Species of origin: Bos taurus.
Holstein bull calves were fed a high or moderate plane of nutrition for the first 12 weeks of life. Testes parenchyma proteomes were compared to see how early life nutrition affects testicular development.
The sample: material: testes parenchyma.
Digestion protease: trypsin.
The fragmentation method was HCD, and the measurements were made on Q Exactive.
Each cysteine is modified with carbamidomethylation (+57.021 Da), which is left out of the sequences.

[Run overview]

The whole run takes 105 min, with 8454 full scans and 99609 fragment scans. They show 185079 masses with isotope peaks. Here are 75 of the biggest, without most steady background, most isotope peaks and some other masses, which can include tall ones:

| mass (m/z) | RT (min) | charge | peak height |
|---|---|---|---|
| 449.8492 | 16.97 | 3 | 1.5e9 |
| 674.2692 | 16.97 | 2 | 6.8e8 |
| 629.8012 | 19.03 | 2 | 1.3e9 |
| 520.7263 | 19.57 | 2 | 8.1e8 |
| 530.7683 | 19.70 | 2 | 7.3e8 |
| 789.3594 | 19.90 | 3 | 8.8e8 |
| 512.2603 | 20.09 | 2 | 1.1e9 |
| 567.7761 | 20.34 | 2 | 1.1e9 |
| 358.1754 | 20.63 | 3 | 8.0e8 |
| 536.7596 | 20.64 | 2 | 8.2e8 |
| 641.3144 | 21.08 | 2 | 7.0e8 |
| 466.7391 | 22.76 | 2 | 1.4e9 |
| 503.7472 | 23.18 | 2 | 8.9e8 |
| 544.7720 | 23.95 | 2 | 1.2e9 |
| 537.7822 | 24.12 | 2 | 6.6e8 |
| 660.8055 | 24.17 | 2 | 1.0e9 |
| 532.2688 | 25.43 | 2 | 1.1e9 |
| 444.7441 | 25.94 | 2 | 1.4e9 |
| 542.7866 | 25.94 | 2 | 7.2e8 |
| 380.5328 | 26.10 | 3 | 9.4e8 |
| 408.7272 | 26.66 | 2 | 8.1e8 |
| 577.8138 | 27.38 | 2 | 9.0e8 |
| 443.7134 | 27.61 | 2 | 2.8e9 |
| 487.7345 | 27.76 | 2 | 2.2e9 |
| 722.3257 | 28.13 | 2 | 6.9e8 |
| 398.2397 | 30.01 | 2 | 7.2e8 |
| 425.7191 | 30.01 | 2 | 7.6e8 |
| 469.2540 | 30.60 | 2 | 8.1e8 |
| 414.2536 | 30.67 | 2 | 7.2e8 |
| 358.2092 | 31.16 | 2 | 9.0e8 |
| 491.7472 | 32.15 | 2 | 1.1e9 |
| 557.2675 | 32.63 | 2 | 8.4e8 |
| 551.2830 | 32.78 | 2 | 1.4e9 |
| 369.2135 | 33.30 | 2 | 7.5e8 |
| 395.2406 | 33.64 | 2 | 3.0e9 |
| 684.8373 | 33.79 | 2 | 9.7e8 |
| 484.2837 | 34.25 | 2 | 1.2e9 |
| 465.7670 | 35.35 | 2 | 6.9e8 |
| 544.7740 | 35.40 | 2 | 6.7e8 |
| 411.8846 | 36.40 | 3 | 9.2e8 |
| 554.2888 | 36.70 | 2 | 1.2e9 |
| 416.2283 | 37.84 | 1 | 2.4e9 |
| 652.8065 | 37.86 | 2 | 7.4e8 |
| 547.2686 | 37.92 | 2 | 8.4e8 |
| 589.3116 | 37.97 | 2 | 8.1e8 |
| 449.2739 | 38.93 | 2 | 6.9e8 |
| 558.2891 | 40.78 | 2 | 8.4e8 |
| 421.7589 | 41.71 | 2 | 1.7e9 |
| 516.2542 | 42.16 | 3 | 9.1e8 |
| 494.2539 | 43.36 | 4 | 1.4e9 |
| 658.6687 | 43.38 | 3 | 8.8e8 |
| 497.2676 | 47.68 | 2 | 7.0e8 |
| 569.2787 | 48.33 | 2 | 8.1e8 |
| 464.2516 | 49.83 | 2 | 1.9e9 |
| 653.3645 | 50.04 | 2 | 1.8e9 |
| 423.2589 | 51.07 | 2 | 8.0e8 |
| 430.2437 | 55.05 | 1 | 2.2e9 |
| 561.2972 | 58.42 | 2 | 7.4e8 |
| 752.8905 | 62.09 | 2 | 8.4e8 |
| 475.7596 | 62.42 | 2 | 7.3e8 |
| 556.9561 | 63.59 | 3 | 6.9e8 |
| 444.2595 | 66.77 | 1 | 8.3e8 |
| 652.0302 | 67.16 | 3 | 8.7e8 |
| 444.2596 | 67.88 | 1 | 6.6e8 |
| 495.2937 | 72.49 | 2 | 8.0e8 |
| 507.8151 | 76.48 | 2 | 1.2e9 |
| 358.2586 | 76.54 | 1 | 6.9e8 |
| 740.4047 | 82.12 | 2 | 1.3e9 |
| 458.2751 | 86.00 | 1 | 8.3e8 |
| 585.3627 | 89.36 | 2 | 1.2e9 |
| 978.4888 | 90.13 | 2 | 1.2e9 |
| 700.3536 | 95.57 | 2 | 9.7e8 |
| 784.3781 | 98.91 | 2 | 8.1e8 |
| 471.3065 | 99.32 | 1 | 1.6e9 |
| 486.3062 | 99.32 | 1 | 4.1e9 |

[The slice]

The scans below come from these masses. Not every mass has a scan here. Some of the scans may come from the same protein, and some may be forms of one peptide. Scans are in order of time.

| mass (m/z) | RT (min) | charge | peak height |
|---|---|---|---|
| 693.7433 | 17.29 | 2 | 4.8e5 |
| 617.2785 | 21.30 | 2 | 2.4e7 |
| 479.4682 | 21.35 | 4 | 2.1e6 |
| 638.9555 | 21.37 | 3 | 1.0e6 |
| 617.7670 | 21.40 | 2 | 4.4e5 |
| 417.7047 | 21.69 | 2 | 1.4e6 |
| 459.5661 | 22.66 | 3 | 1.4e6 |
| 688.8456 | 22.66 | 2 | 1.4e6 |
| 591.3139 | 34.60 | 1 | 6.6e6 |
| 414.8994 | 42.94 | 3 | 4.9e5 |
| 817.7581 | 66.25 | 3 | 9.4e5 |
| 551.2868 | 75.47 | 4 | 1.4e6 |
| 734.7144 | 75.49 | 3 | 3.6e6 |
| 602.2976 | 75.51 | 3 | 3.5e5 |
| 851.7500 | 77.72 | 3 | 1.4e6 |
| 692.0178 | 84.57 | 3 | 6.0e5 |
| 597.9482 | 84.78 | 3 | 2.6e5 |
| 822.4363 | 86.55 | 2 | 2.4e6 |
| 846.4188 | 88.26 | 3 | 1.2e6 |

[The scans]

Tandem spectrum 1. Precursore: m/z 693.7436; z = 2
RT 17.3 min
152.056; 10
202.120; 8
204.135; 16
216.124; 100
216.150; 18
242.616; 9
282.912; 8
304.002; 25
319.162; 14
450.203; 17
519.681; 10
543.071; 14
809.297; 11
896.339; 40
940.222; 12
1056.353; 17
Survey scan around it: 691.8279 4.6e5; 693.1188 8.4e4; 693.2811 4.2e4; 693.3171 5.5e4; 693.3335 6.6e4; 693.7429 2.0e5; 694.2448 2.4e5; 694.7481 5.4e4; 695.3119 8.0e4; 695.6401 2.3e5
Putative peptide: GASDCSDDEMDGK (high)
Ions assigned:
152.056; 10 n/a
202.120; 8 n/a
204.135; 16 y2
216.124; 100 n/a
216.150; 18 n/a
242.616; 9 n/a
282.912; 8 n/a
304.002; 25 n/a
319.162; 14 y3
450.203; 17 y4
519.681; 10 y9-H2O^2
543.071; 14 n/a
809.297; 11 y7
896.339; 40 y8
940.222; 12 n/a
1056.353; 17 y9

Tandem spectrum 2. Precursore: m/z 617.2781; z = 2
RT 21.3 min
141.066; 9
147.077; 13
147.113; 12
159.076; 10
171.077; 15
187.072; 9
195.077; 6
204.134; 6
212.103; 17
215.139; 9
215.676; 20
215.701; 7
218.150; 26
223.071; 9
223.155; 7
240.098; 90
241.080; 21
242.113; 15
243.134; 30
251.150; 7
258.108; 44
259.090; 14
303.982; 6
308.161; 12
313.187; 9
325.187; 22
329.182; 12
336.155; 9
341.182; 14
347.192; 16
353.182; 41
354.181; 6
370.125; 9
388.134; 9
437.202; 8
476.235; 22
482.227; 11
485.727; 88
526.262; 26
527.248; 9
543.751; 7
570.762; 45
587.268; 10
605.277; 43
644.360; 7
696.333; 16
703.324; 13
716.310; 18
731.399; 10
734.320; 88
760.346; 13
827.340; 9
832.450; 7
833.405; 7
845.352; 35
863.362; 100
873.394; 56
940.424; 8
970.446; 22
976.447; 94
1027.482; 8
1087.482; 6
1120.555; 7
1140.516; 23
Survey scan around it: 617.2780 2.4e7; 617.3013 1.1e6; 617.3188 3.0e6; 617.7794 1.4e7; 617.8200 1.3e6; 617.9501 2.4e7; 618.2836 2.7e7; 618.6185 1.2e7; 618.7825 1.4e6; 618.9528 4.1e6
Putative peptide: EQLEEEEEAK (high)
Ions assigned:
141.066; 9 n/a
147.077; 13 n/a
147.113; 12 y1
159.076; 10 n/a
171.077; 15 n/a
187.072; 9 n/a
195.077; 6 n/a
204.134; 6 n/a
212.103; 17 n/a
215.139; 9 internal LE-CO
215.676; 20 n/a
215.701; 7 n/a
218.150; 26 y2
223.071; 9 n/a
223.155; 7 n/a
240.098; 90 b2-H2O
241.080; 21 b2-NH3
242.113; 15 n/a
243.134; 30 internal LE
251.150; 7 n/a
258.108; 44 b2
259.090; 14 internal EE
303.982; 6 n/a
308.161; 12 n/a
313.187; 9 n/a
325.187; 22 n/a
329.182; 12 y3-H2O
336.155; 9 n/a
341.182; 14 n/a
347.192; 16 y3
353.182; 41 b3-H2O
354.181; 6 n/a
370.125; 9 internal EEE-H2O
388.134; 9 internal EEE
437.202; 8 n/a
476.235; 22 y4
482.227; 11 b4-H2O
485.727; 88 n/a
526.262; 26 n/a
527.248; 9 n/a
543.751; 7 y9-H2O^2
570.762; 45 n/a
587.268; 10 y5-H2O
605.277; 43 y5
644.360; 7 n/a
696.333; 16 n/a
703.324; 13 n/a
716.310; 18 y6-H2O
731.399; 10 n/a
734.320; 88 y6
760.346; 13 n/a
827.340; 9 n/a
832.450; 7 n/a
833.405; 7 n/a
845.352; 35 y7-H2O
863.362; 100 y7
873.394; 56 n/a
940.424; 8 n/a
970.446; 22 n/a
976.447; 94 y8
1027.482; 8 n/a
1087.482; 6 y9-NH3
1120.555; 7 n/a
1140.516; 23 n/a

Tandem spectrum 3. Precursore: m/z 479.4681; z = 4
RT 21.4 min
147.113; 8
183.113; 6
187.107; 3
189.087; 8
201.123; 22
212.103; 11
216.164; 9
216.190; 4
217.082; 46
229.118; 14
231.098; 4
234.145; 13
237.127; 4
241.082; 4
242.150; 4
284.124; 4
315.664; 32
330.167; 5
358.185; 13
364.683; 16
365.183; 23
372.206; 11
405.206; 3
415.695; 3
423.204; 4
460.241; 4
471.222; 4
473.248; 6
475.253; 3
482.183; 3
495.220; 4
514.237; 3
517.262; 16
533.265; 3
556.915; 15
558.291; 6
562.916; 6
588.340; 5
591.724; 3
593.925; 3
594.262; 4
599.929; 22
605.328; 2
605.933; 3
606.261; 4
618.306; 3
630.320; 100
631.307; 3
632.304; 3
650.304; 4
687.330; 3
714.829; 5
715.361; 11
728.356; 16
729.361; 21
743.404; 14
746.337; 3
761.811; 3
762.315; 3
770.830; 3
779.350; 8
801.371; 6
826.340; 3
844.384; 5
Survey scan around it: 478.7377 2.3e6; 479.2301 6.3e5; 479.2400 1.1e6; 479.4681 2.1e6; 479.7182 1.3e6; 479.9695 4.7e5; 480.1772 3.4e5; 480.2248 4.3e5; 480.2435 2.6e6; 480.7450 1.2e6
Putative peptide: VEEEEERCQ[+0.9840]HLQAEK (fairly high)
Ions assigned:
147.113; 8 y1
183.113; 6 n/a
187.107; 3 n/a
189.087; 8 n/a
201.123; 22 a2
212.103; 11 n/a
216.164; 9 n/a
216.190; 4 n/a
217.082; 46 n/a
229.118; 14 b2
231.098; 4 n/a
234.145; 13 n/a
237.127; 4 n/a
241.082; 4 n/a
242.150; 4 n/a
284.124; 4 n/a
315.664; 32 n/a
330.167; 5 a3
358.185; 13 n/a
364.683; 16 n/a
365.183; 23 n/a
372.206; 11 n/a
405.206; 3 n/a
415.695; 3 n/a
423.204; 4 n/a
460.241; 4 n/a
471.222; 4 n/a
473.248; 6 n/a
475.253; 3 y4
482.183; 3 n/a
495.220; 4 n/a
514.237; 3 n/a
517.262; 16 n/a
533.265; 3 n/a
556.915; 15 n/a
558.291; 6 n/a
562.916; 6 y13^3
588.340; 5 n/a
591.724; 3 n/a
593.925; 3 n/a
594.262; 4 n/a
599.929; 22 n/a
605.328; 2 n/a
605.933; 3 y14^3
606.261; 4 n/a
618.306; 3 n/a
630.320; 100 n/a
631.307; 3 n/a
632.304; 3 n/a
650.304; 4 y10^2
687.330; 3 n/a
714.829; 5 y11^2
715.361; 11 n/a
728.356; 16 n/a
729.361; 21 n/a
743.404; 14 n/a
746.337; 3 n/a
761.811; 3 n/a
762.315; 3 n/a
770.830; 3 y12-NH3^2
779.350; 8 y12^2
801.371; 6 n/a
826.340; 3 n/a
844.384; 5 n/a

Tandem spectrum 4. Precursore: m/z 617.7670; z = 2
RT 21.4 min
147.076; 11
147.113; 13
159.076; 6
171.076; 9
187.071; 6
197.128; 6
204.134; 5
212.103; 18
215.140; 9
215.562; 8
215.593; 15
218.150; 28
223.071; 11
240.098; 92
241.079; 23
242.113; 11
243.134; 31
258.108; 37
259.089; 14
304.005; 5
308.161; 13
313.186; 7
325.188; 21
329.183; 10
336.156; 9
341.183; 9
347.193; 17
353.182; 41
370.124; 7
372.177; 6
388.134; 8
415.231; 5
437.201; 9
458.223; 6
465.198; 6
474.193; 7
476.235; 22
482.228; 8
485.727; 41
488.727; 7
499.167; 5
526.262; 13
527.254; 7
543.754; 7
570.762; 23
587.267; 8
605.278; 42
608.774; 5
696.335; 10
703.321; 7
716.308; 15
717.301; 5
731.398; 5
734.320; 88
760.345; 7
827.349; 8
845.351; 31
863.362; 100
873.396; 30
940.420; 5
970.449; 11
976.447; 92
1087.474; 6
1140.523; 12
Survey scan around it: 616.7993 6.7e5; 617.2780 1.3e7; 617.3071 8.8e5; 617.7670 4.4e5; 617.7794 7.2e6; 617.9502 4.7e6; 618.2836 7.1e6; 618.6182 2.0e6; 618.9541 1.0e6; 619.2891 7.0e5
Putative peptide: EQLEEEEEAK at M+1 (fairly high)
Ions assigned:
147.076; 11 n/a
147.113; 13 y1
159.076; 6 n/a
171.076; 9 n/a
187.071; 6 n/a
197.128; 6 n/a
204.134; 5 n/a
212.103; 18 n/a
215.140; 9 internal LE-CO
215.562; 8 n/a
215.593; 15 n/a
218.150; 28 y2
223.071; 11 n/a
240.098; 92 b2-H2O
241.079; 23 b2-NH3
242.113; 11 n/a
243.134; 31 internal LE
258.108; 37 b2
259.089; 14 n/a
304.005; 5 n/a
308.161; 13 n/a
313.186; 7 n/a
325.188; 21 n/a
329.183; 10 y3-H2O
336.156; 9 n/a
341.183; 9 n/a
347.193; 17 y3
353.182; 41 b3-H2O
370.124; 7 internal EEE-H2O
372.177; 6 internal LEE
388.134; 8 internal EEE
415.231; 5 n/a
437.201; 9 n/a
458.223; 6 y4-H2O
465.198; 6 n/a
474.193; 7 n/a
476.235; 22 y4
482.228; 8 b4-H2O
485.727; 41 n/a
488.727; 7 y8^2
499.167; 5 n/a
526.262; 13 n/a
527.254; 7 n/a
543.754; 7 y9-H2O^2
570.762; 23 n/a
587.267; 8 y5-H2O
605.278; 42 y5
608.774; 5 n/a
696.335; 10 n/a
703.321; 7 n/a
716.308; 15 y6-H2O
717.301; 5 n/a
731.398; 5 n/a
734.320; 88 y6
760.345; 7 n/a
827.349; 8 n/a
845.351; 31 y7-H2O
863.362; 100 y7
873.396; 30 n/a
940.420; 5 n/a
970.449; 11 n/a
976.447; 92 y8
1087.474; 6 y9-NH3
1140.523; 12 n/a

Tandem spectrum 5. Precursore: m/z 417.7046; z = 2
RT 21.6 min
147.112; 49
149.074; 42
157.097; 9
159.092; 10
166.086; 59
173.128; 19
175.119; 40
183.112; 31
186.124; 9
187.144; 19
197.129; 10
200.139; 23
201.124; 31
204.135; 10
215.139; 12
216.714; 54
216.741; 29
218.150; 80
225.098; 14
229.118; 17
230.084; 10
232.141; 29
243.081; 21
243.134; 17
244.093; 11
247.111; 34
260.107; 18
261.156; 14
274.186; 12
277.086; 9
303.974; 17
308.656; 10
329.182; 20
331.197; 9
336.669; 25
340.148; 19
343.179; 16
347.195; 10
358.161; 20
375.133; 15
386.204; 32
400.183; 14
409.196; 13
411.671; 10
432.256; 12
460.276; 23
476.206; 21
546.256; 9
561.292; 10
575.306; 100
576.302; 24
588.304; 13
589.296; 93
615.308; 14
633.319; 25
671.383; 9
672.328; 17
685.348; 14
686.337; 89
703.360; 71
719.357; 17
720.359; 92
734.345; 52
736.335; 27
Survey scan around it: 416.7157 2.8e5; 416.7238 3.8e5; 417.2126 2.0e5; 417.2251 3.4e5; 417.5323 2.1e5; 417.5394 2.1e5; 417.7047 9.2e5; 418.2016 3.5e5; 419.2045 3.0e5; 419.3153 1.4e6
Putative peptide: MQDLEAK (high)
Ions assigned:
147.112; 49 y1
149.074; 42 n/a
157.097; 9 n/a
159.092; 10 n/a
166.086; 59 n/a
173.128; 19 n/a
175.119; 40 n/a
183.112; 31 n/a
186.124; 9 n/a
187.144; 19 n/a
197.129; 10 n/a
200.139; 23 y2-H2O
201.124; 31 y2-NH3
204.135; 10 n/a
215.139; 12 n/a
216.714; 54 n/a
216.741; 29 n/a
218.150; 80 y2
225.098; 14 n/a
229.118; 17 n/a
230.084; 10 n/a
232.141; 29 n/a
243.081; 21 b2-NH3
243.134; 17 n/a
244.093; 11 n/a
247.111; 34 n/a
260.107; 18 b2
261.156; 14 n/a
274.186; 12 n/a
277.086; 9 n/a
303.974; 17 n/a
308.656; 10 n/a
329.182; 20 y3-H2O
331.197; 9 n/a
336.669; 25 n/a
340.148; 19 internal DLE-H2O
343.179; 16 y6-H2O^2
347.195; 10 y3
358.161; 20 internal DLE
375.133; 15 b3
386.204; 32 n/a
400.183; 14 n/a
409.196; 13 prec-NH3^2
411.671; 10 n/a
432.256; 12 n/a
460.276; 23 y4
476.206; 21 n/a
546.256; 9 n/a
561.292; 10 n/a
575.306; 100 y5
576.302; 24 n/a
588.304; 13 n/a
589.296; 93 n/a
615.308; 14 n/a
633.319; 25 n/a
671.383; 9 n/a
672.328; 17 n/a
685.348; 14 y6-H2O
686.337; 89 y6-NH3
703.360; 71 y6
719.357; 17 n/a
720.359; 92 n/a
734.345; 52 n/a
736.335; 27 n/a

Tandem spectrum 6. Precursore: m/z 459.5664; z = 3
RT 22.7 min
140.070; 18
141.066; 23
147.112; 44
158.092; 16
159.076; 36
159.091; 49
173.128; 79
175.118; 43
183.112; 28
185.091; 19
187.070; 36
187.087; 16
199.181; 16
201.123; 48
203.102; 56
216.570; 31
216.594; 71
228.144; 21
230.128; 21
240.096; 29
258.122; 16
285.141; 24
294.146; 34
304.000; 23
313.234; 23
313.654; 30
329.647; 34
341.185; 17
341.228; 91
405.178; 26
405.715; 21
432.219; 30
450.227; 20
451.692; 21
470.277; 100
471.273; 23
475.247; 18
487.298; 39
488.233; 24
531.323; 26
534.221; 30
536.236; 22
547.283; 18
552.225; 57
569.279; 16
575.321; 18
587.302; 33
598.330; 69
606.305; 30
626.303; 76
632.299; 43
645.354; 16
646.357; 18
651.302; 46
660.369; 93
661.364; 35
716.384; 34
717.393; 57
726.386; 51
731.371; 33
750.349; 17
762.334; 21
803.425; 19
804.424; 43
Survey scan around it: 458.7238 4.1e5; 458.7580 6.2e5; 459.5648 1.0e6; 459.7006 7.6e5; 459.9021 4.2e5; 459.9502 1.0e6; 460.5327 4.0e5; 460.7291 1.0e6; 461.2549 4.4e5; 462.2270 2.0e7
Putative peptide: RALEQQVEEM[+15.9949]K (high)
Ions assigned:
140.070; 18 n/a
141.066; 23 n/a
147.112; 44 y1
158.092; 16 n/a
159.076; 36 n/a
159.091; 49 n/a
173.128; 79 n/a
175.118; 43 n/a
183.112; 28 n/a
185.091; 19 n/a
187.070; 36 n/a
187.087; 16 n/a
199.181; 16 n/a
201.123; 48 n/a
203.102; 56 n/a
216.570; 31 n/a
216.594; 71 n/a
228.144; 21 b2
230.128; 21 n/a
240.096; 29 n/a
258.122; 16 n/a
285.141; 24 n/a
294.146; 34 y2
304.000; 23 n/a
313.234; 23 a3
313.654; 30 n/a
329.647; 34 n/a
341.185; 17 n/a
341.228; 91 b3
405.178; 26 y3-H2O
405.715; 21 n/a
432.219; 30 n/a
450.227; 20 n/a
451.692; 21 n/a
470.277; 100 b4
471.273; 23 n/a
475.247; 18 n/a
487.298; 39 n/a
488.233; 24 y4-CH4SO
531.323; 26 n/a
534.221; 30 y4-H2O
536.236; 22 n/a
547.283; 18 n/a
552.225; 57 y4
569.279; 16 n/a
575.321; 18 n/a
587.302; 33 y5-CH4SO
598.330; 69 b5
606.305; 30 n/a
626.303; 76 n/a
632.299; 43 n/a
645.354; 16 n/a
646.357; 18 n/a
651.302; 46 y5
660.369; 93 n/a
661.364; 35 n/a
716.384; 34 n/a
717.393; 57 n/a
726.386; 51 b6
731.371; 33 n/a
750.349; 17 n/a
762.334; 21 y6-NH3
803.425; 19 n/a
804.424; 43 n/a

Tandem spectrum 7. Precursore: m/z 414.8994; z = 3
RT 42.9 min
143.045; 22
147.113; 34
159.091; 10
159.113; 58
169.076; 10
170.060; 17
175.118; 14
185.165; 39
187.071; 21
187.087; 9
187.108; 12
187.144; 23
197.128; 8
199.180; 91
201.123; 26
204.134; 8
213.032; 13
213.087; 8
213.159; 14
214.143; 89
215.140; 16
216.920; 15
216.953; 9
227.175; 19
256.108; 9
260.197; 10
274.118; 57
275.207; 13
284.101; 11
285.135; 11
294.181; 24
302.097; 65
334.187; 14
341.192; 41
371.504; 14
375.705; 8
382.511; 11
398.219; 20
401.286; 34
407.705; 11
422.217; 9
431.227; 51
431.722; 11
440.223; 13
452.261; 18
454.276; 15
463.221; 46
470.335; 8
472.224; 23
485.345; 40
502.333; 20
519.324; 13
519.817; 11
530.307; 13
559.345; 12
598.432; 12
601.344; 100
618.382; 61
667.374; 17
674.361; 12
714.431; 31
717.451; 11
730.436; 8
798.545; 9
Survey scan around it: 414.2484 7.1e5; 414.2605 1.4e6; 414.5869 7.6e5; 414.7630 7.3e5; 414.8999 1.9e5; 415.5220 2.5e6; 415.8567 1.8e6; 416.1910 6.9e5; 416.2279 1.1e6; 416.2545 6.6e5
Putative peptide: ISNYLTVPAHK (fairly high)
Ions assigned:
143.045; 22 n/a
147.113; 34 y1
159.091; 10 n/a
159.113; 58 n/a
169.076; 10 n/a
170.060; 17 n/a
175.118; 14 n/a
185.165; 39 n/a
187.071; 21 n/a
187.087; 9 n/a
187.108; 12 n/a
187.144; 23 n/a
197.128; 8 n/a
199.180; 91 n/a
201.123; 26 b2
204.134; 8 n/a
213.032; 13 n/a
213.087; 8 n/a
213.159; 14 n/a
214.143; 89 n/a
215.140; 16 n/a
216.920; 15 n/a
216.953; 9 n/a
227.175; 19 n/a
256.108; 9 n/a
260.197; 10 n/a
274.118; 57 n/a
275.207; 13 n/a
284.101; 11 n/a
285.135; 11 n/a
294.181; 24 n/a
302.097; 65 n/a
334.187; 14 n/a
341.192; 41 n/a
371.504; 14 n/a
375.705; 8 n/a
382.511; 11 n/a
398.219; 20 n/a
401.286; 34 n/a
407.705; 11 n/a
422.217; 9 n/a
431.227; 51 n/a
431.722; 11 n/a
440.223; 13 n/a
452.261; 18 y4
454.276; 15 n/a
463.221; 46 n/a
470.335; 8 n/a
472.224; 23 n/a
485.345; 40 n/a
502.333; 20 n/a
519.324; 13 n/a
519.817; 11 n/a
530.307; 13 n/a
559.345; 12 n/a
598.432; 12 n/a
601.344; 100 n/a
618.382; 61 n/a
667.374; 17 n/a
674.361; 12 b6-H2O
714.431; 31 n/a
717.451; 11 n/a
730.436; 8 n/a
798.545; 9 n/a

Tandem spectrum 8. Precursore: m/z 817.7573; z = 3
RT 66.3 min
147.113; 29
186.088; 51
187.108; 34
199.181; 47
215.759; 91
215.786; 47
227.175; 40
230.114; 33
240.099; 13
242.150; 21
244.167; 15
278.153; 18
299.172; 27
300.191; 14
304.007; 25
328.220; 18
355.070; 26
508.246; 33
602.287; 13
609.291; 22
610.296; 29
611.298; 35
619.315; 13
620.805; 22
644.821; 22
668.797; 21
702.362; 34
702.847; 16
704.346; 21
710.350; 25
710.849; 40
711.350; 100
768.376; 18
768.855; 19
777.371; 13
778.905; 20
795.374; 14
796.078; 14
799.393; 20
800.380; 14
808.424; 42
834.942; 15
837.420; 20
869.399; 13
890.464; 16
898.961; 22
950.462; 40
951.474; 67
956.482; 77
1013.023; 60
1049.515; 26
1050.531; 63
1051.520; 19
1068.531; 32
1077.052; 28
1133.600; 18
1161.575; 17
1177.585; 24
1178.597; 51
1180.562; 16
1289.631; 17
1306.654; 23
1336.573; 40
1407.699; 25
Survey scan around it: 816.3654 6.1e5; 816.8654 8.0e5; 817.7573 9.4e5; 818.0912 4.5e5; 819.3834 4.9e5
Putative peptide: ANLQIDQLNTDLNLERSHTQK (fairly high)
Ions assigned:
147.113; 29 y1
186.088; 51 b2
187.108; 34 n/a
199.181; 47 n/a
215.759; 91 n/a
215.786; 47 n/a
227.175; 40 n/a
230.114; 33 n/a
240.099; 13 n/a
242.150; 21 n/a
244.167; 15 n/a
278.153; 18 n/a
299.172; 27 b3
300.191; 14 n/a
304.007; 25 n/a
328.220; 18 n/a
355.070; 26 n/a
508.246; 33 n/a
602.287; 13 n/a
609.291; 22 n/a
610.296; 29 n/a
611.298; 35 n/a
619.315; 13 n/a
620.805; 22 n/a
644.821; 22 n/a
668.797; 21 n/a
702.362; 34 n/a
702.847; 16 n/a
704.346; 21 n/a
710.350; 25 n/a
710.849; 40 n/a
711.350; 100 n/a
768.376; 18 n/a
768.855; 19 n/a
777.371; 13 n/a
778.905; 20 n/a
795.374; 14 n/a
796.078; 14 n/a
799.393; 20 n/a
800.380; 14 n/a
808.424; 42 n/a
834.942; 15 y14^2
837.420; 20 n/a
869.399; 13 n/a
890.464; 16 n/a
898.961; 22 y15^2
950.462; 40 n/a
951.474; 67 n/a
956.482; 77 y16^2
1013.023; 60 y17^2
1049.515; 26 n/a
1050.531; 63 n/a
1051.520; 19 n/a
1068.531; 32 y18-NH3^2
1077.052; 28 y18^2
1133.600; 18 y19^2
1161.575; 17 n/a
1177.585; 24 n/a
1178.597; 51 n/a
1180.562; 16 n/a
1289.631; 17 n/a
1306.654; 23 n/a
1336.573; 40 n/a
1407.699; 25 n/a
Likely co-fragmented peptide: LLTQQVNNLTTEMK (2+, m/z 816.94): b2 227.175, y2 278.153, y4 508.246, y5 609.291, y8 950.462, y10 1177.585

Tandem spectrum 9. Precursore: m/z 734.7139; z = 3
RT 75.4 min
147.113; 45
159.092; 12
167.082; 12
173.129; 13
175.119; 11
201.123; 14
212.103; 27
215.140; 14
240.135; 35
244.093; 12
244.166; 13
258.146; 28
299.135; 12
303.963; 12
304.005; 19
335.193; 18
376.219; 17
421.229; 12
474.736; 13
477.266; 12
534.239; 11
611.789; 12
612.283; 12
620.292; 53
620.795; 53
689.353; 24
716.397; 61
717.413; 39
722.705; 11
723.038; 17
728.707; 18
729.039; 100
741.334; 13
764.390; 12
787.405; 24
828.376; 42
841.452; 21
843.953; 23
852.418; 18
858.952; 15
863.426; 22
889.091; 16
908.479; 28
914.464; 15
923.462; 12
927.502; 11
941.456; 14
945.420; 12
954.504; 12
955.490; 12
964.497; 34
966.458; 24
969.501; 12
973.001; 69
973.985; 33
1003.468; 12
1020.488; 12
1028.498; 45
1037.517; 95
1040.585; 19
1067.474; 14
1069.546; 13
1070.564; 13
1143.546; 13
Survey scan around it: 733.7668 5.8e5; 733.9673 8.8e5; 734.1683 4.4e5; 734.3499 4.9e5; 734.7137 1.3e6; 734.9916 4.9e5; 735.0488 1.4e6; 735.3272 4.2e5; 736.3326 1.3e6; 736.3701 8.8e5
Putative peptide: KEEELQAALARVEEETTQK (high)
Ions assigned:
147.113; 45 y1
159.092; 12 n/a
167.082; 12 n/a
173.129; 13 n/a
175.119; 11 n/a
201.123; 14 n/a
212.103; 27 n/a
215.140; 14 n/a
240.135; 35 b2-H2O
244.093; 12 n/a
244.166; 13 n/a
258.146; 28 b2
299.135; 12 n/a
303.963; 12 n/a
304.005; 19 n/a
335.193; 18 n/a
376.219; 17 y3
421.229; 12 n/a
474.736; 13 n/a
477.266; 12 y4
534.239; 11 n/a
611.789; 12 n/a
612.283; 12 b5-NH3
620.292; 53 n/a
620.795; 53 n/a
689.353; 24 n/a
716.397; 61 n/a
717.413; 39 n/a
722.705; 11 n/a
723.038; 17 n/a
728.707; 18 prec-H2O^3
729.039; 100 prec-NH3^3
741.334; 13 n/a
764.390; 12 n/a
787.405; 24 y14^2
828.376; 42 n/a
841.452; 21 n/a
843.953; 23 y15^2
852.418; 18 n/a
858.952; 15 n/a
863.426; 22 b15^2
889.091; 16 n/a
908.479; 28 y16^2
914.464; 15 n/a
923.462; 12 n/a
927.502; 11 n/a
941.456; 14 n/a
945.420; 12 n/a
954.504; 12 n/a
955.490; 12 b17-H2O^2
964.497; 34 b17^2
966.458; 24 n/a
969.501; 12 n/a
973.001; 69 y17^2
973.985; 33 n/a
1003.468; 12 n/a
1020.488; 12 n/a
1028.498; 45 b18^2
1037.517; 95 y18^2
1040.585; 19 n/a
1067.474; 14 n/a
1069.546; 13 n/a
1070.564; 13 n/a
1143.546; 13 n/a

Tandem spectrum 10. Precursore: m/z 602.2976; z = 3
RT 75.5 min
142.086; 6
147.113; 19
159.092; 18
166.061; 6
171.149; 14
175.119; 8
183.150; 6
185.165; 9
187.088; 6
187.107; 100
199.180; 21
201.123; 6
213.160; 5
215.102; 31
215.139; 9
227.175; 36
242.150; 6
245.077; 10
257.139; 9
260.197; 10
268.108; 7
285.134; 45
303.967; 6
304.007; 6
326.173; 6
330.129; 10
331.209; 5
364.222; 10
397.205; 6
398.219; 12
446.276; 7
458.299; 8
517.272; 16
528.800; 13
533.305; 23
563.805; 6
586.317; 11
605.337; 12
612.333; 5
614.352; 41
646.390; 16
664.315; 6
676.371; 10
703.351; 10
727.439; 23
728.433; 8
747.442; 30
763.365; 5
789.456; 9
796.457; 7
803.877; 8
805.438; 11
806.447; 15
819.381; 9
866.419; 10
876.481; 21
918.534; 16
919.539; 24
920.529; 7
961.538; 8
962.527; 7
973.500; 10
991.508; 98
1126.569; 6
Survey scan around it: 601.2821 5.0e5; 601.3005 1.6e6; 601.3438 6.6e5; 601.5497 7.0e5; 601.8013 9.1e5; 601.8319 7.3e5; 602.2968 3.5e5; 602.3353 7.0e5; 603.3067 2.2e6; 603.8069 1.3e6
Putative peptide: VVNNDHFLYWGEVGR (fairly high)
Ions assigned:
142.086; 6 n/a
147.113; 19 n/a
159.092; 18 immonium W
166.061; 6 n/a
171.149; 14 a2
175.119; 8 y1
183.150; 6 n/a
185.165; 9 n/a
187.088; 6 n/a
187.107; 100 n/a
199.180; 21 n/a
201.123; 6 n/a
213.160; 5 n/a
215.102; 31 n/a
215.139; 9 n/a
227.175; 36 n/a
242.150; 6 n/a
245.077; 10 n/a
257.139; 9 n/a
260.197; 10 n/a
268.108; 7 n/a
285.134; 45 n/a
303.967; 6 n/a
304.007; 6 n/a
326.173; 6 n/a
330.129; 10 n/a
331.209; 5 y3
364.222; 10 n/a
397.205; 6 n/a
398.219; 12 n/a
446.276; 7 n/a
458.299; 8 n/a
517.272; 16 y5
528.800; 13 n/a
533.305; 23 n/a
563.805; 6 n/a
586.317; 11 n/a
605.337; 12 n/a
612.333; 5 n/a
614.352; 41 n/a
646.390; 16 n/a
664.315; 6 b11-H2O^2
676.371; 10 n/a
703.351; 10 y6
727.439; 23 n/a
728.433; 8 n/a
747.442; 30 n/a
763.365; 5 n/a
789.456; 9 n/a
796.457; 7 n/a
803.877; 8 y13^2
805.438; 11 n/a
806.447; 15 n/a
819.381; 9 n/a
866.419; 10 y7
876.481; 21 n/a
918.534; 16 n/a
919.539; 24 n/a
920.529; 7 n/a
961.538; 8 n/a
962.527; 7 n/a
973.500; 10 n/a
991.508; 98 n/a
1126.569; 6 y9

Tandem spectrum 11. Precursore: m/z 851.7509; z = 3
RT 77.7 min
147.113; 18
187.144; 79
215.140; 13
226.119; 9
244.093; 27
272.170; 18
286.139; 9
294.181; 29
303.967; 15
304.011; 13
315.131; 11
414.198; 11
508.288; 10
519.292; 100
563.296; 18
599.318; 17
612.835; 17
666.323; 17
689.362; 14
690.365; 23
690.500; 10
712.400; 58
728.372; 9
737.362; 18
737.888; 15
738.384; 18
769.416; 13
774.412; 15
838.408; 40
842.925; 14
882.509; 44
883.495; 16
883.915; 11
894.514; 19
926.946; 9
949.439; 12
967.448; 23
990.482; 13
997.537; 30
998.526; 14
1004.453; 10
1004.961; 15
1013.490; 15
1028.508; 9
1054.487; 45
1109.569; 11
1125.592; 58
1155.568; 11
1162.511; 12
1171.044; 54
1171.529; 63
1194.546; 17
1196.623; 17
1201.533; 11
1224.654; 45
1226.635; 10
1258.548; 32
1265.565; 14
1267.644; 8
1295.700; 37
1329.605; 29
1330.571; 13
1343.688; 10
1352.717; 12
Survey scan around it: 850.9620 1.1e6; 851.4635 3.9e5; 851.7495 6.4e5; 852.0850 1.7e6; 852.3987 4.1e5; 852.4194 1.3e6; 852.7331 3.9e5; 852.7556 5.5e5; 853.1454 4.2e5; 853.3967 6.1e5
Putative peptide: DVDRIIGLDQVAGM[+15.9949]SETAM[+15.9949]PGAFK (high)
Ions assigned:
147.113; 18 y1
187.144; 79 n/a
215.140; 13 n/a
226.119; 9 internal PGA
244.093; 27 internal DQ
272.170; 18 n/a
286.139; 9 internal GLD
294.181; 29 y2
303.967; 15 n/a
304.011; 13 n/a
315.131; 11 n/a
414.198; 11 internal GLDQ
508.288; 10 n/a
519.292; 100 y5
563.296; 18 b10^2
599.318; 17 b5
612.835; 17 b11^2
666.323; 17 y6
689.362; 14 n/a
690.365; 23 n/a
690.500; 10 n/a
712.400; 58 b6
728.372; 9 n/a
737.362; 18 y7
737.888; 15 n/a
738.384; 18 n/a
769.416; 13 b7
774.412; 15 y8-CH4SO
838.408; 40 y8
842.925; 14 n/a
882.509; 44 b8
883.495; 16 n/a
883.915; 11 y17-H2O^2
894.514; 19 n/a
926.946; 9 n/a
949.439; 12 y9-H2O
967.448; 23 y9
990.482; 13 n/a
997.537; 30 b9
998.526; 14 n/a
1004.453; 10 n/a
1004.961; 15 n/a
1013.490; 15 n/a
1028.508; 9 n/a
1054.487; 45 y10
1109.569; 11 n/a
1125.592; 58 b10
1155.568; 11 n/a
1162.511; 12 n/a
1171.044; 54 n/a
1171.529; 63 n/a
1194.546; 17 y12-CH4SO
1196.623; 17 n/a
1201.533; 11 y11
1224.654; 45 b11
1226.635; 10 n/a
1258.548; 32 y12
1265.565; 14 n/a
1267.644; 8 n/a
1295.700; 37 b12
1329.605; 29 y13
1330.571; 13 n/a
1343.688; 10 n/a
1352.717; 12 b13

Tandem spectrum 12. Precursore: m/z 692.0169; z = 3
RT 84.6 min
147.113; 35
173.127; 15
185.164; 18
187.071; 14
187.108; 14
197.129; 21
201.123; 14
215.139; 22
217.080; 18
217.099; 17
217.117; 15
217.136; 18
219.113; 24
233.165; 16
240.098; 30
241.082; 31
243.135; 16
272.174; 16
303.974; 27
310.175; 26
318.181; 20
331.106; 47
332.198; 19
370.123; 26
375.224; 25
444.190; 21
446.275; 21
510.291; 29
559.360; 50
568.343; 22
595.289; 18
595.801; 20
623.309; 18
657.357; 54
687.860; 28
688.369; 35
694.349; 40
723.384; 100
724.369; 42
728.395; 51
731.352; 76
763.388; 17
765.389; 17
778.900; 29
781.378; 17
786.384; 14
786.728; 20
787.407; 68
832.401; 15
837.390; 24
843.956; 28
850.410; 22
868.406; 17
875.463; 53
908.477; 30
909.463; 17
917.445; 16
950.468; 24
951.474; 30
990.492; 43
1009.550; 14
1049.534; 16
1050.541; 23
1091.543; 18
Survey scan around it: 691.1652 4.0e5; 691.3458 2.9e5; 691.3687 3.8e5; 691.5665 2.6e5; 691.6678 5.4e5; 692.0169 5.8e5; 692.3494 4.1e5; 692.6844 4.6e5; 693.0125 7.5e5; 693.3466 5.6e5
Relative to scan 9, the neutral mass is about 128.09 Da lighter. Shared peaks include scan 9's y1, y14^2, y15^2 and y16^2.
Putative peptide: EEELQAALARVEEETTQK (fairly high)
Ions assigned:
147.113; 35 y1
173.127; 15 n/a
185.164; 18 n/a
187.071; 14 n/a
187.108; 14 n/a
197.129; 21 n/a
201.123; 14 n/a
215.139; 22 n/a
217.080; 18 n/a
217.099; 17 n/a
217.117; 15 n/a
217.136; 18 n/a
219.113; 24 n/a
233.165; 16 n/a
240.098; 30 n/a
241.082; 31 b2-H2O
243.135; 16 n/a
272.174; 16 n/a
303.974; 27 n/a
310.175; 26 n/a
318.181; 20 n/a
331.106; 47 n/a
332.198; 19 n/a
370.123; 26 b3-H2O
375.224; 25 n/a
444.190; 21 n/a
446.275; 21 n/a
510.291; 29 n/a
559.360; 50 n/a
568.343; 22 n/a
595.289; 18 n/a
595.801; 20 y10^2
623.309; 18 n/a
657.357; 54 n/a
687.860; 28 y12^2
688.369; 35 n/a
694.349; 40 n/a
723.384; 100 y13^2
724.369; 42 n/a
728.395; 51 n/a
731.352; 76 n/a
763.388; 17 n/a
765.389; 17 n/a
778.900; 29 y14-NH3^2
781.378; 17 n/a
786.384; 14 n/a
786.728; 20 n/a
787.407; 68 y14^2
832.401; 15 n/a
837.390; 24 n/a
843.956; 28 y15^2
850.410; 22 n/a
868.406; 17 n/a
875.463; 53 n/a
908.477; 30 y16^2
909.463; 17 n/a
917.445; 16 n/a
950.468; 24 n/a
951.474; 30 n/a
990.492; 43 n/a
1009.550; 14 n/a
1049.534; 16 n/a
1050.541; 23 n/a
1091.543; 18 n/a
Likely co-fragmented peptide: VDGHTLASSNTDFAFSLYK (3+, m/z 691.67): y2 310.175, y4 510.291, y5 657.357, b7 694.349, y6 728.395, b8 781.378, y7 875.463, y8 990.492, y9 1091.543

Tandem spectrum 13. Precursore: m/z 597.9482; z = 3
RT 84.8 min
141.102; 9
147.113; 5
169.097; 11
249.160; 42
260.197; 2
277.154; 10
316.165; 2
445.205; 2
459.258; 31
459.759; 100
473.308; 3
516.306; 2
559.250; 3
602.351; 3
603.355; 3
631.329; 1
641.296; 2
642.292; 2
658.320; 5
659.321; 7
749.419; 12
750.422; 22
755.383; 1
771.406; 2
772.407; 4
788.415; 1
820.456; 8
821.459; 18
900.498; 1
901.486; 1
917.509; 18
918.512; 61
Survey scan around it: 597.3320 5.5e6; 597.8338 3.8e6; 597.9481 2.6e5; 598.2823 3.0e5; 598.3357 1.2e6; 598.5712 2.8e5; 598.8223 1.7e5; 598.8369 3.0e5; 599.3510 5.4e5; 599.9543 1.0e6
Putative peptide: EEM[+15.9949]GEEAIVELVENGK (low)
Ions assigned:
141.102; 9 n/a
147.113; 5 y1
169.097; 11 n/a
249.160; 42 n/a
260.197; 2 n/a
277.154; 10 n/a
316.165; 2 n/a
445.205; 2 n/a
459.258; 31 n/a
459.759; 100 n/a
473.308; 3 n/a
516.306; 2 n/a
559.250; 3 n/a
602.351; 3 n/a
603.355; 3 n/a
631.329; 1 n/a
641.296; 2 n/a
642.292; 2 n/a
658.320; 5 n/a
659.321; 7 n/a
749.419; 12 n/a
750.422; 22 n/a
755.383; 1 n/a
771.406; 2 n/a
772.407; 4 n/a
788.415; 1 y7
820.456; 8 n/a
821.459; 18 n/a
900.498; 1 n/a
901.486; 1 n/a
917.509; 18 n/a
918.512; 61 n/a
Likely co-fragmented peptide: YLPAFENVLK (2+, m/z 597.33): y2 260.197, b2 277.154, y4 473.308, y5 602.351, y6 749.419, y7 820.456, y8 917.509

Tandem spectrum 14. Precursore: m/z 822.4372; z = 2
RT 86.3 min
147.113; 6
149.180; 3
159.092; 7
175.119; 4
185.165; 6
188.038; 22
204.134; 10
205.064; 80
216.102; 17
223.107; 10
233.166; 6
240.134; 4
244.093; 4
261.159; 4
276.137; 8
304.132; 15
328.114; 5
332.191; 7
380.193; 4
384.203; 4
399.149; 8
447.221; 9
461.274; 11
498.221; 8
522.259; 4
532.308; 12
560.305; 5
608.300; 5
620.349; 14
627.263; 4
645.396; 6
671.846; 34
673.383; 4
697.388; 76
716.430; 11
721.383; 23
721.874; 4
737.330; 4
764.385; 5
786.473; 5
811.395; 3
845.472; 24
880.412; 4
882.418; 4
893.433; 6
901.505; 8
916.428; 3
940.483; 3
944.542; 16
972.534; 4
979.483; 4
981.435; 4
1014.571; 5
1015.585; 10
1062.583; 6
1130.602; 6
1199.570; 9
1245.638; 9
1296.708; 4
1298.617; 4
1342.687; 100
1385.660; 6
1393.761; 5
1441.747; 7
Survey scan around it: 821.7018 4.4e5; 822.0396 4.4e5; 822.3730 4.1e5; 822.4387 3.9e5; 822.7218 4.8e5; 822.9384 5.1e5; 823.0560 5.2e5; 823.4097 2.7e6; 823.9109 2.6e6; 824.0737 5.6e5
Putative peptide: SYPGPQLDILIDQGK (high)
Ions assigned:
147.113; 6 y1
149.180; 3 n/a
159.092; 7 n/a
175.119; 4 n/a
185.165; 6 n/a
188.038; 22 n/a
204.134; 10 y2
205.064; 80 n/a
216.102; 17 n/a
223.107; 10 a2
233.166; 6 n/a
240.134; 4 n/a
244.093; 4 n/a
261.159; 4 n/a
276.137; 8 n/a
304.132; 15 n/a
328.114; 5 n/a
332.191; 7 y3
380.193; 4 internal PGPQ
384.203; 4 n/a
399.149; 8 n/a
447.221; 9 y4
461.274; 11 n/a
498.221; 8 n/a
522.259; 4 n/a
532.308; 12 n/a
560.305; 5 y5
608.300; 5 internal PGPQLD
620.349; 14 y11^2
627.263; 4 n/a
645.396; 6 n/a
671.846; 34 n/a
673.383; 4 y6
697.388; 76 y13^2
716.430; 11 n/a
721.383; 23 n/a
721.874; 4 n/a
737.330; 4 n/a
764.385; 5 n/a
786.473; 5 y7
811.395; 3 n/a
845.472; 24 n/a
880.412; 4 n/a
882.418; 4 n/a
893.433; 6 n/a
901.505; 8 y8
916.428; 3 n/a
940.483; 3 n/a
944.542; 16 n/a
972.534; 4 n/a
979.483; 4 n/a
981.435; 4 n/a
1014.571; 5 y9
1015.585; 10 n/a
1062.583; 6 n/a
1130.602; 6 n/a
1199.570; 9 n/a
1245.638; 9 n/a
1296.708; 4 y12
1298.617; 4 n/a
1342.687; 100 n/a
1385.660; 6 n/a
1393.761; 5 y13
1441.747; 7 n/a
Likely co-fragmented peptide: GM[+15.9949]VPDDAVEALAGSLGK (2+, m/z 823.41): b2 205.064, b3 304.132, y5 461.274, y6 532.308, y7 645.396, y8 716.430, y9 845.472, y10 944.542, y12 1130.602, y14 1342.687, y15 1441.747

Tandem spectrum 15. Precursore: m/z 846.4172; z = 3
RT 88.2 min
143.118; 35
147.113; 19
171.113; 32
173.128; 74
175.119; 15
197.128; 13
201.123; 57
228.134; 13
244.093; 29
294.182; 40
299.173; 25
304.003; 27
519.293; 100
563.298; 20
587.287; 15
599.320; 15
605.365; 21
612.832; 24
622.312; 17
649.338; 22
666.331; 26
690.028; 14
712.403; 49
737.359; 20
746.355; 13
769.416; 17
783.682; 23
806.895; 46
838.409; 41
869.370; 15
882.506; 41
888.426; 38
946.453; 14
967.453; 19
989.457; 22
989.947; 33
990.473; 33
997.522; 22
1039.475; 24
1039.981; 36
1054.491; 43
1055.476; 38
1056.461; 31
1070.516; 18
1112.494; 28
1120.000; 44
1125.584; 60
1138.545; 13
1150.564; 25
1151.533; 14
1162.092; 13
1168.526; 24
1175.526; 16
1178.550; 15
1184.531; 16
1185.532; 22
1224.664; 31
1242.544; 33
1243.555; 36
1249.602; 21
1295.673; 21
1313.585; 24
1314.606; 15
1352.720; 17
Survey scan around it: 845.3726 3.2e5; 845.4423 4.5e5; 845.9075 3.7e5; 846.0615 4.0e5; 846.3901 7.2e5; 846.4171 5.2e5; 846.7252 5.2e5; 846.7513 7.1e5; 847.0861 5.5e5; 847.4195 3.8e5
Against scan 11, the neutral mass is about 16.00 Da lighter. Recurring here: scan 11's y1, y2, y5, y6, y7, y8, y9 and y10. Moved by the same mass: that scan's y11 to 1185.532, y12 to 1242.544, y13 to 1313.585.
Putative peptide: DVDRIIGLDQVAGMSETAM[+15.9949]PGAFK (high)
Ions assigned:
143.118; 35 internal IG-CO
147.113; 19 y1
171.113; 32 internal IG
173.128; 74 n/a
175.119; 15 n/a
197.128; 13 n/a
201.123; 57 n/a
228.134; 13 internal QV
244.093; 29 internal DQ
294.182; 40 y2
299.173; 25 internal QVA
304.003; 27 n/a
519.293; 100 y5
563.298; 20 b10^2
587.287; 15 n/a
599.320; 15 b5
605.365; 21 n/a
612.832; 24 b11^2
622.312; 17 n/a
649.338; 22 n/a
666.331; 26 y6
690.028; 14 n/a
712.403; 49 b6
737.359; 20 y7
746.355; 13 n/a
769.416; 17 b7
783.682; 23 n/a
806.895; 46 n/a
838.409; 41 y8
869.370; 15 n/a
882.506; 41 b8
888.426; 38 n/a
946.453; 14 n/a
967.453; 19 y9
989.457; 22 n/a
989.947; 33 n/a
990.473; 33 n/a
997.522; 22 b9
1039.475; 24 n/a
1039.981; 36 n/a
1054.491; 43 y10
1055.476; 38 n/a
1056.461; 31 n/a
1070.516; 18 n/a
1112.494; 28 n/a
1120.000; 44 n/a
1125.584; 60 b10
1138.545; 13 n/a
1150.564; 25 n/a
1151.533; 14 n/a
1162.092; 13 y22^2
1168.526; 24 n/a
1175.526; 16 n/a
1178.550; 15 y12-CH4SO
1184.531; 16 n/a
1185.532; 22 y11
1224.664; 31 b11
1242.544; 33 y12
1243.555; 36 y12 isotope
1249.602; 21 n/a
1295.673; 21 b12
1313.585; 24 y13
1314.606; 15 n/a
1352.720; 17 b13

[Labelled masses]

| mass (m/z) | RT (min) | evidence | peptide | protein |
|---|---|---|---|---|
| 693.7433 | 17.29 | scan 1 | GASDCSDDEMDGK | MYH9 |
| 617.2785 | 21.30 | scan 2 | EQLEEEEEAK | MYH9 |
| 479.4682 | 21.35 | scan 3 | VEEEEERCQ[+0.9840]HLQAEK | MYH9 |
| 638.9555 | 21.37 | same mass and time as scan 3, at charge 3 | VEEEEERCQ[+0.9840]HLQAEK | MYH9 |
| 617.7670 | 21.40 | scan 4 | EQLEEEEEAK at M+1 | MYH9 |
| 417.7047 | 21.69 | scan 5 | MQDLEAK | SERPINA3-4 (or a close relative) |
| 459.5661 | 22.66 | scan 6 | RALEQQVEEM[+15.9949]K | MYH9 |
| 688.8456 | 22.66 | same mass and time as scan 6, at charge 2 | RALEQQVEEM[+15.9949]K | MYH9 |
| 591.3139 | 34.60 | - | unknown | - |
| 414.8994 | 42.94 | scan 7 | ISNYLTVPAHK | SLC9A1 |
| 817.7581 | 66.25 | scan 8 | ANLQIDQLNTDLNLERSHTQK | MYH9 |
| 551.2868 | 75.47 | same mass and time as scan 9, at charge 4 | KEEELQAALARVEEETTQK | MYH9 |
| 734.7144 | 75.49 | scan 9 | KEEELQAALARVEEETTQK | MYH9 |
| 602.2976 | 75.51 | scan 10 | VVNNDHFLYWGEVGR | ARHGAP35 |
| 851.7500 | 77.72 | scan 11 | DVDRIIGLDQVAGM[+15.9949]SETAM[+15.9949]PGAFK | MYH9 |
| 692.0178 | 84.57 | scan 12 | EEELQAALARVEEETTQK | MYH9 |
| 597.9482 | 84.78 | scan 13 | EEM[+15.9949]GEEAIVELVENGK (uncertain) | MYH9, if the peptide is right |
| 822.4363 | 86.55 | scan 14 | SYPGPQLDILIDQGK | ESD |
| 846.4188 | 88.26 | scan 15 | DVDRIIGLDQVAGMSETAM[+15.9949]PGAFK | MYH9 |

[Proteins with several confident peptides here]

- Scans 1, 2, 3, 4, 6, 8, 9, 11, 12 and 15: 8 peptides of Myosin-9 (MYH9, F1MQ37). These scans cover residues 614-637, 924-938, 1081-1099, 1343-1352, 1528-1538, 1755-1775 and 1938-1950 of its 1965 residues. Scan 13 may belong here too.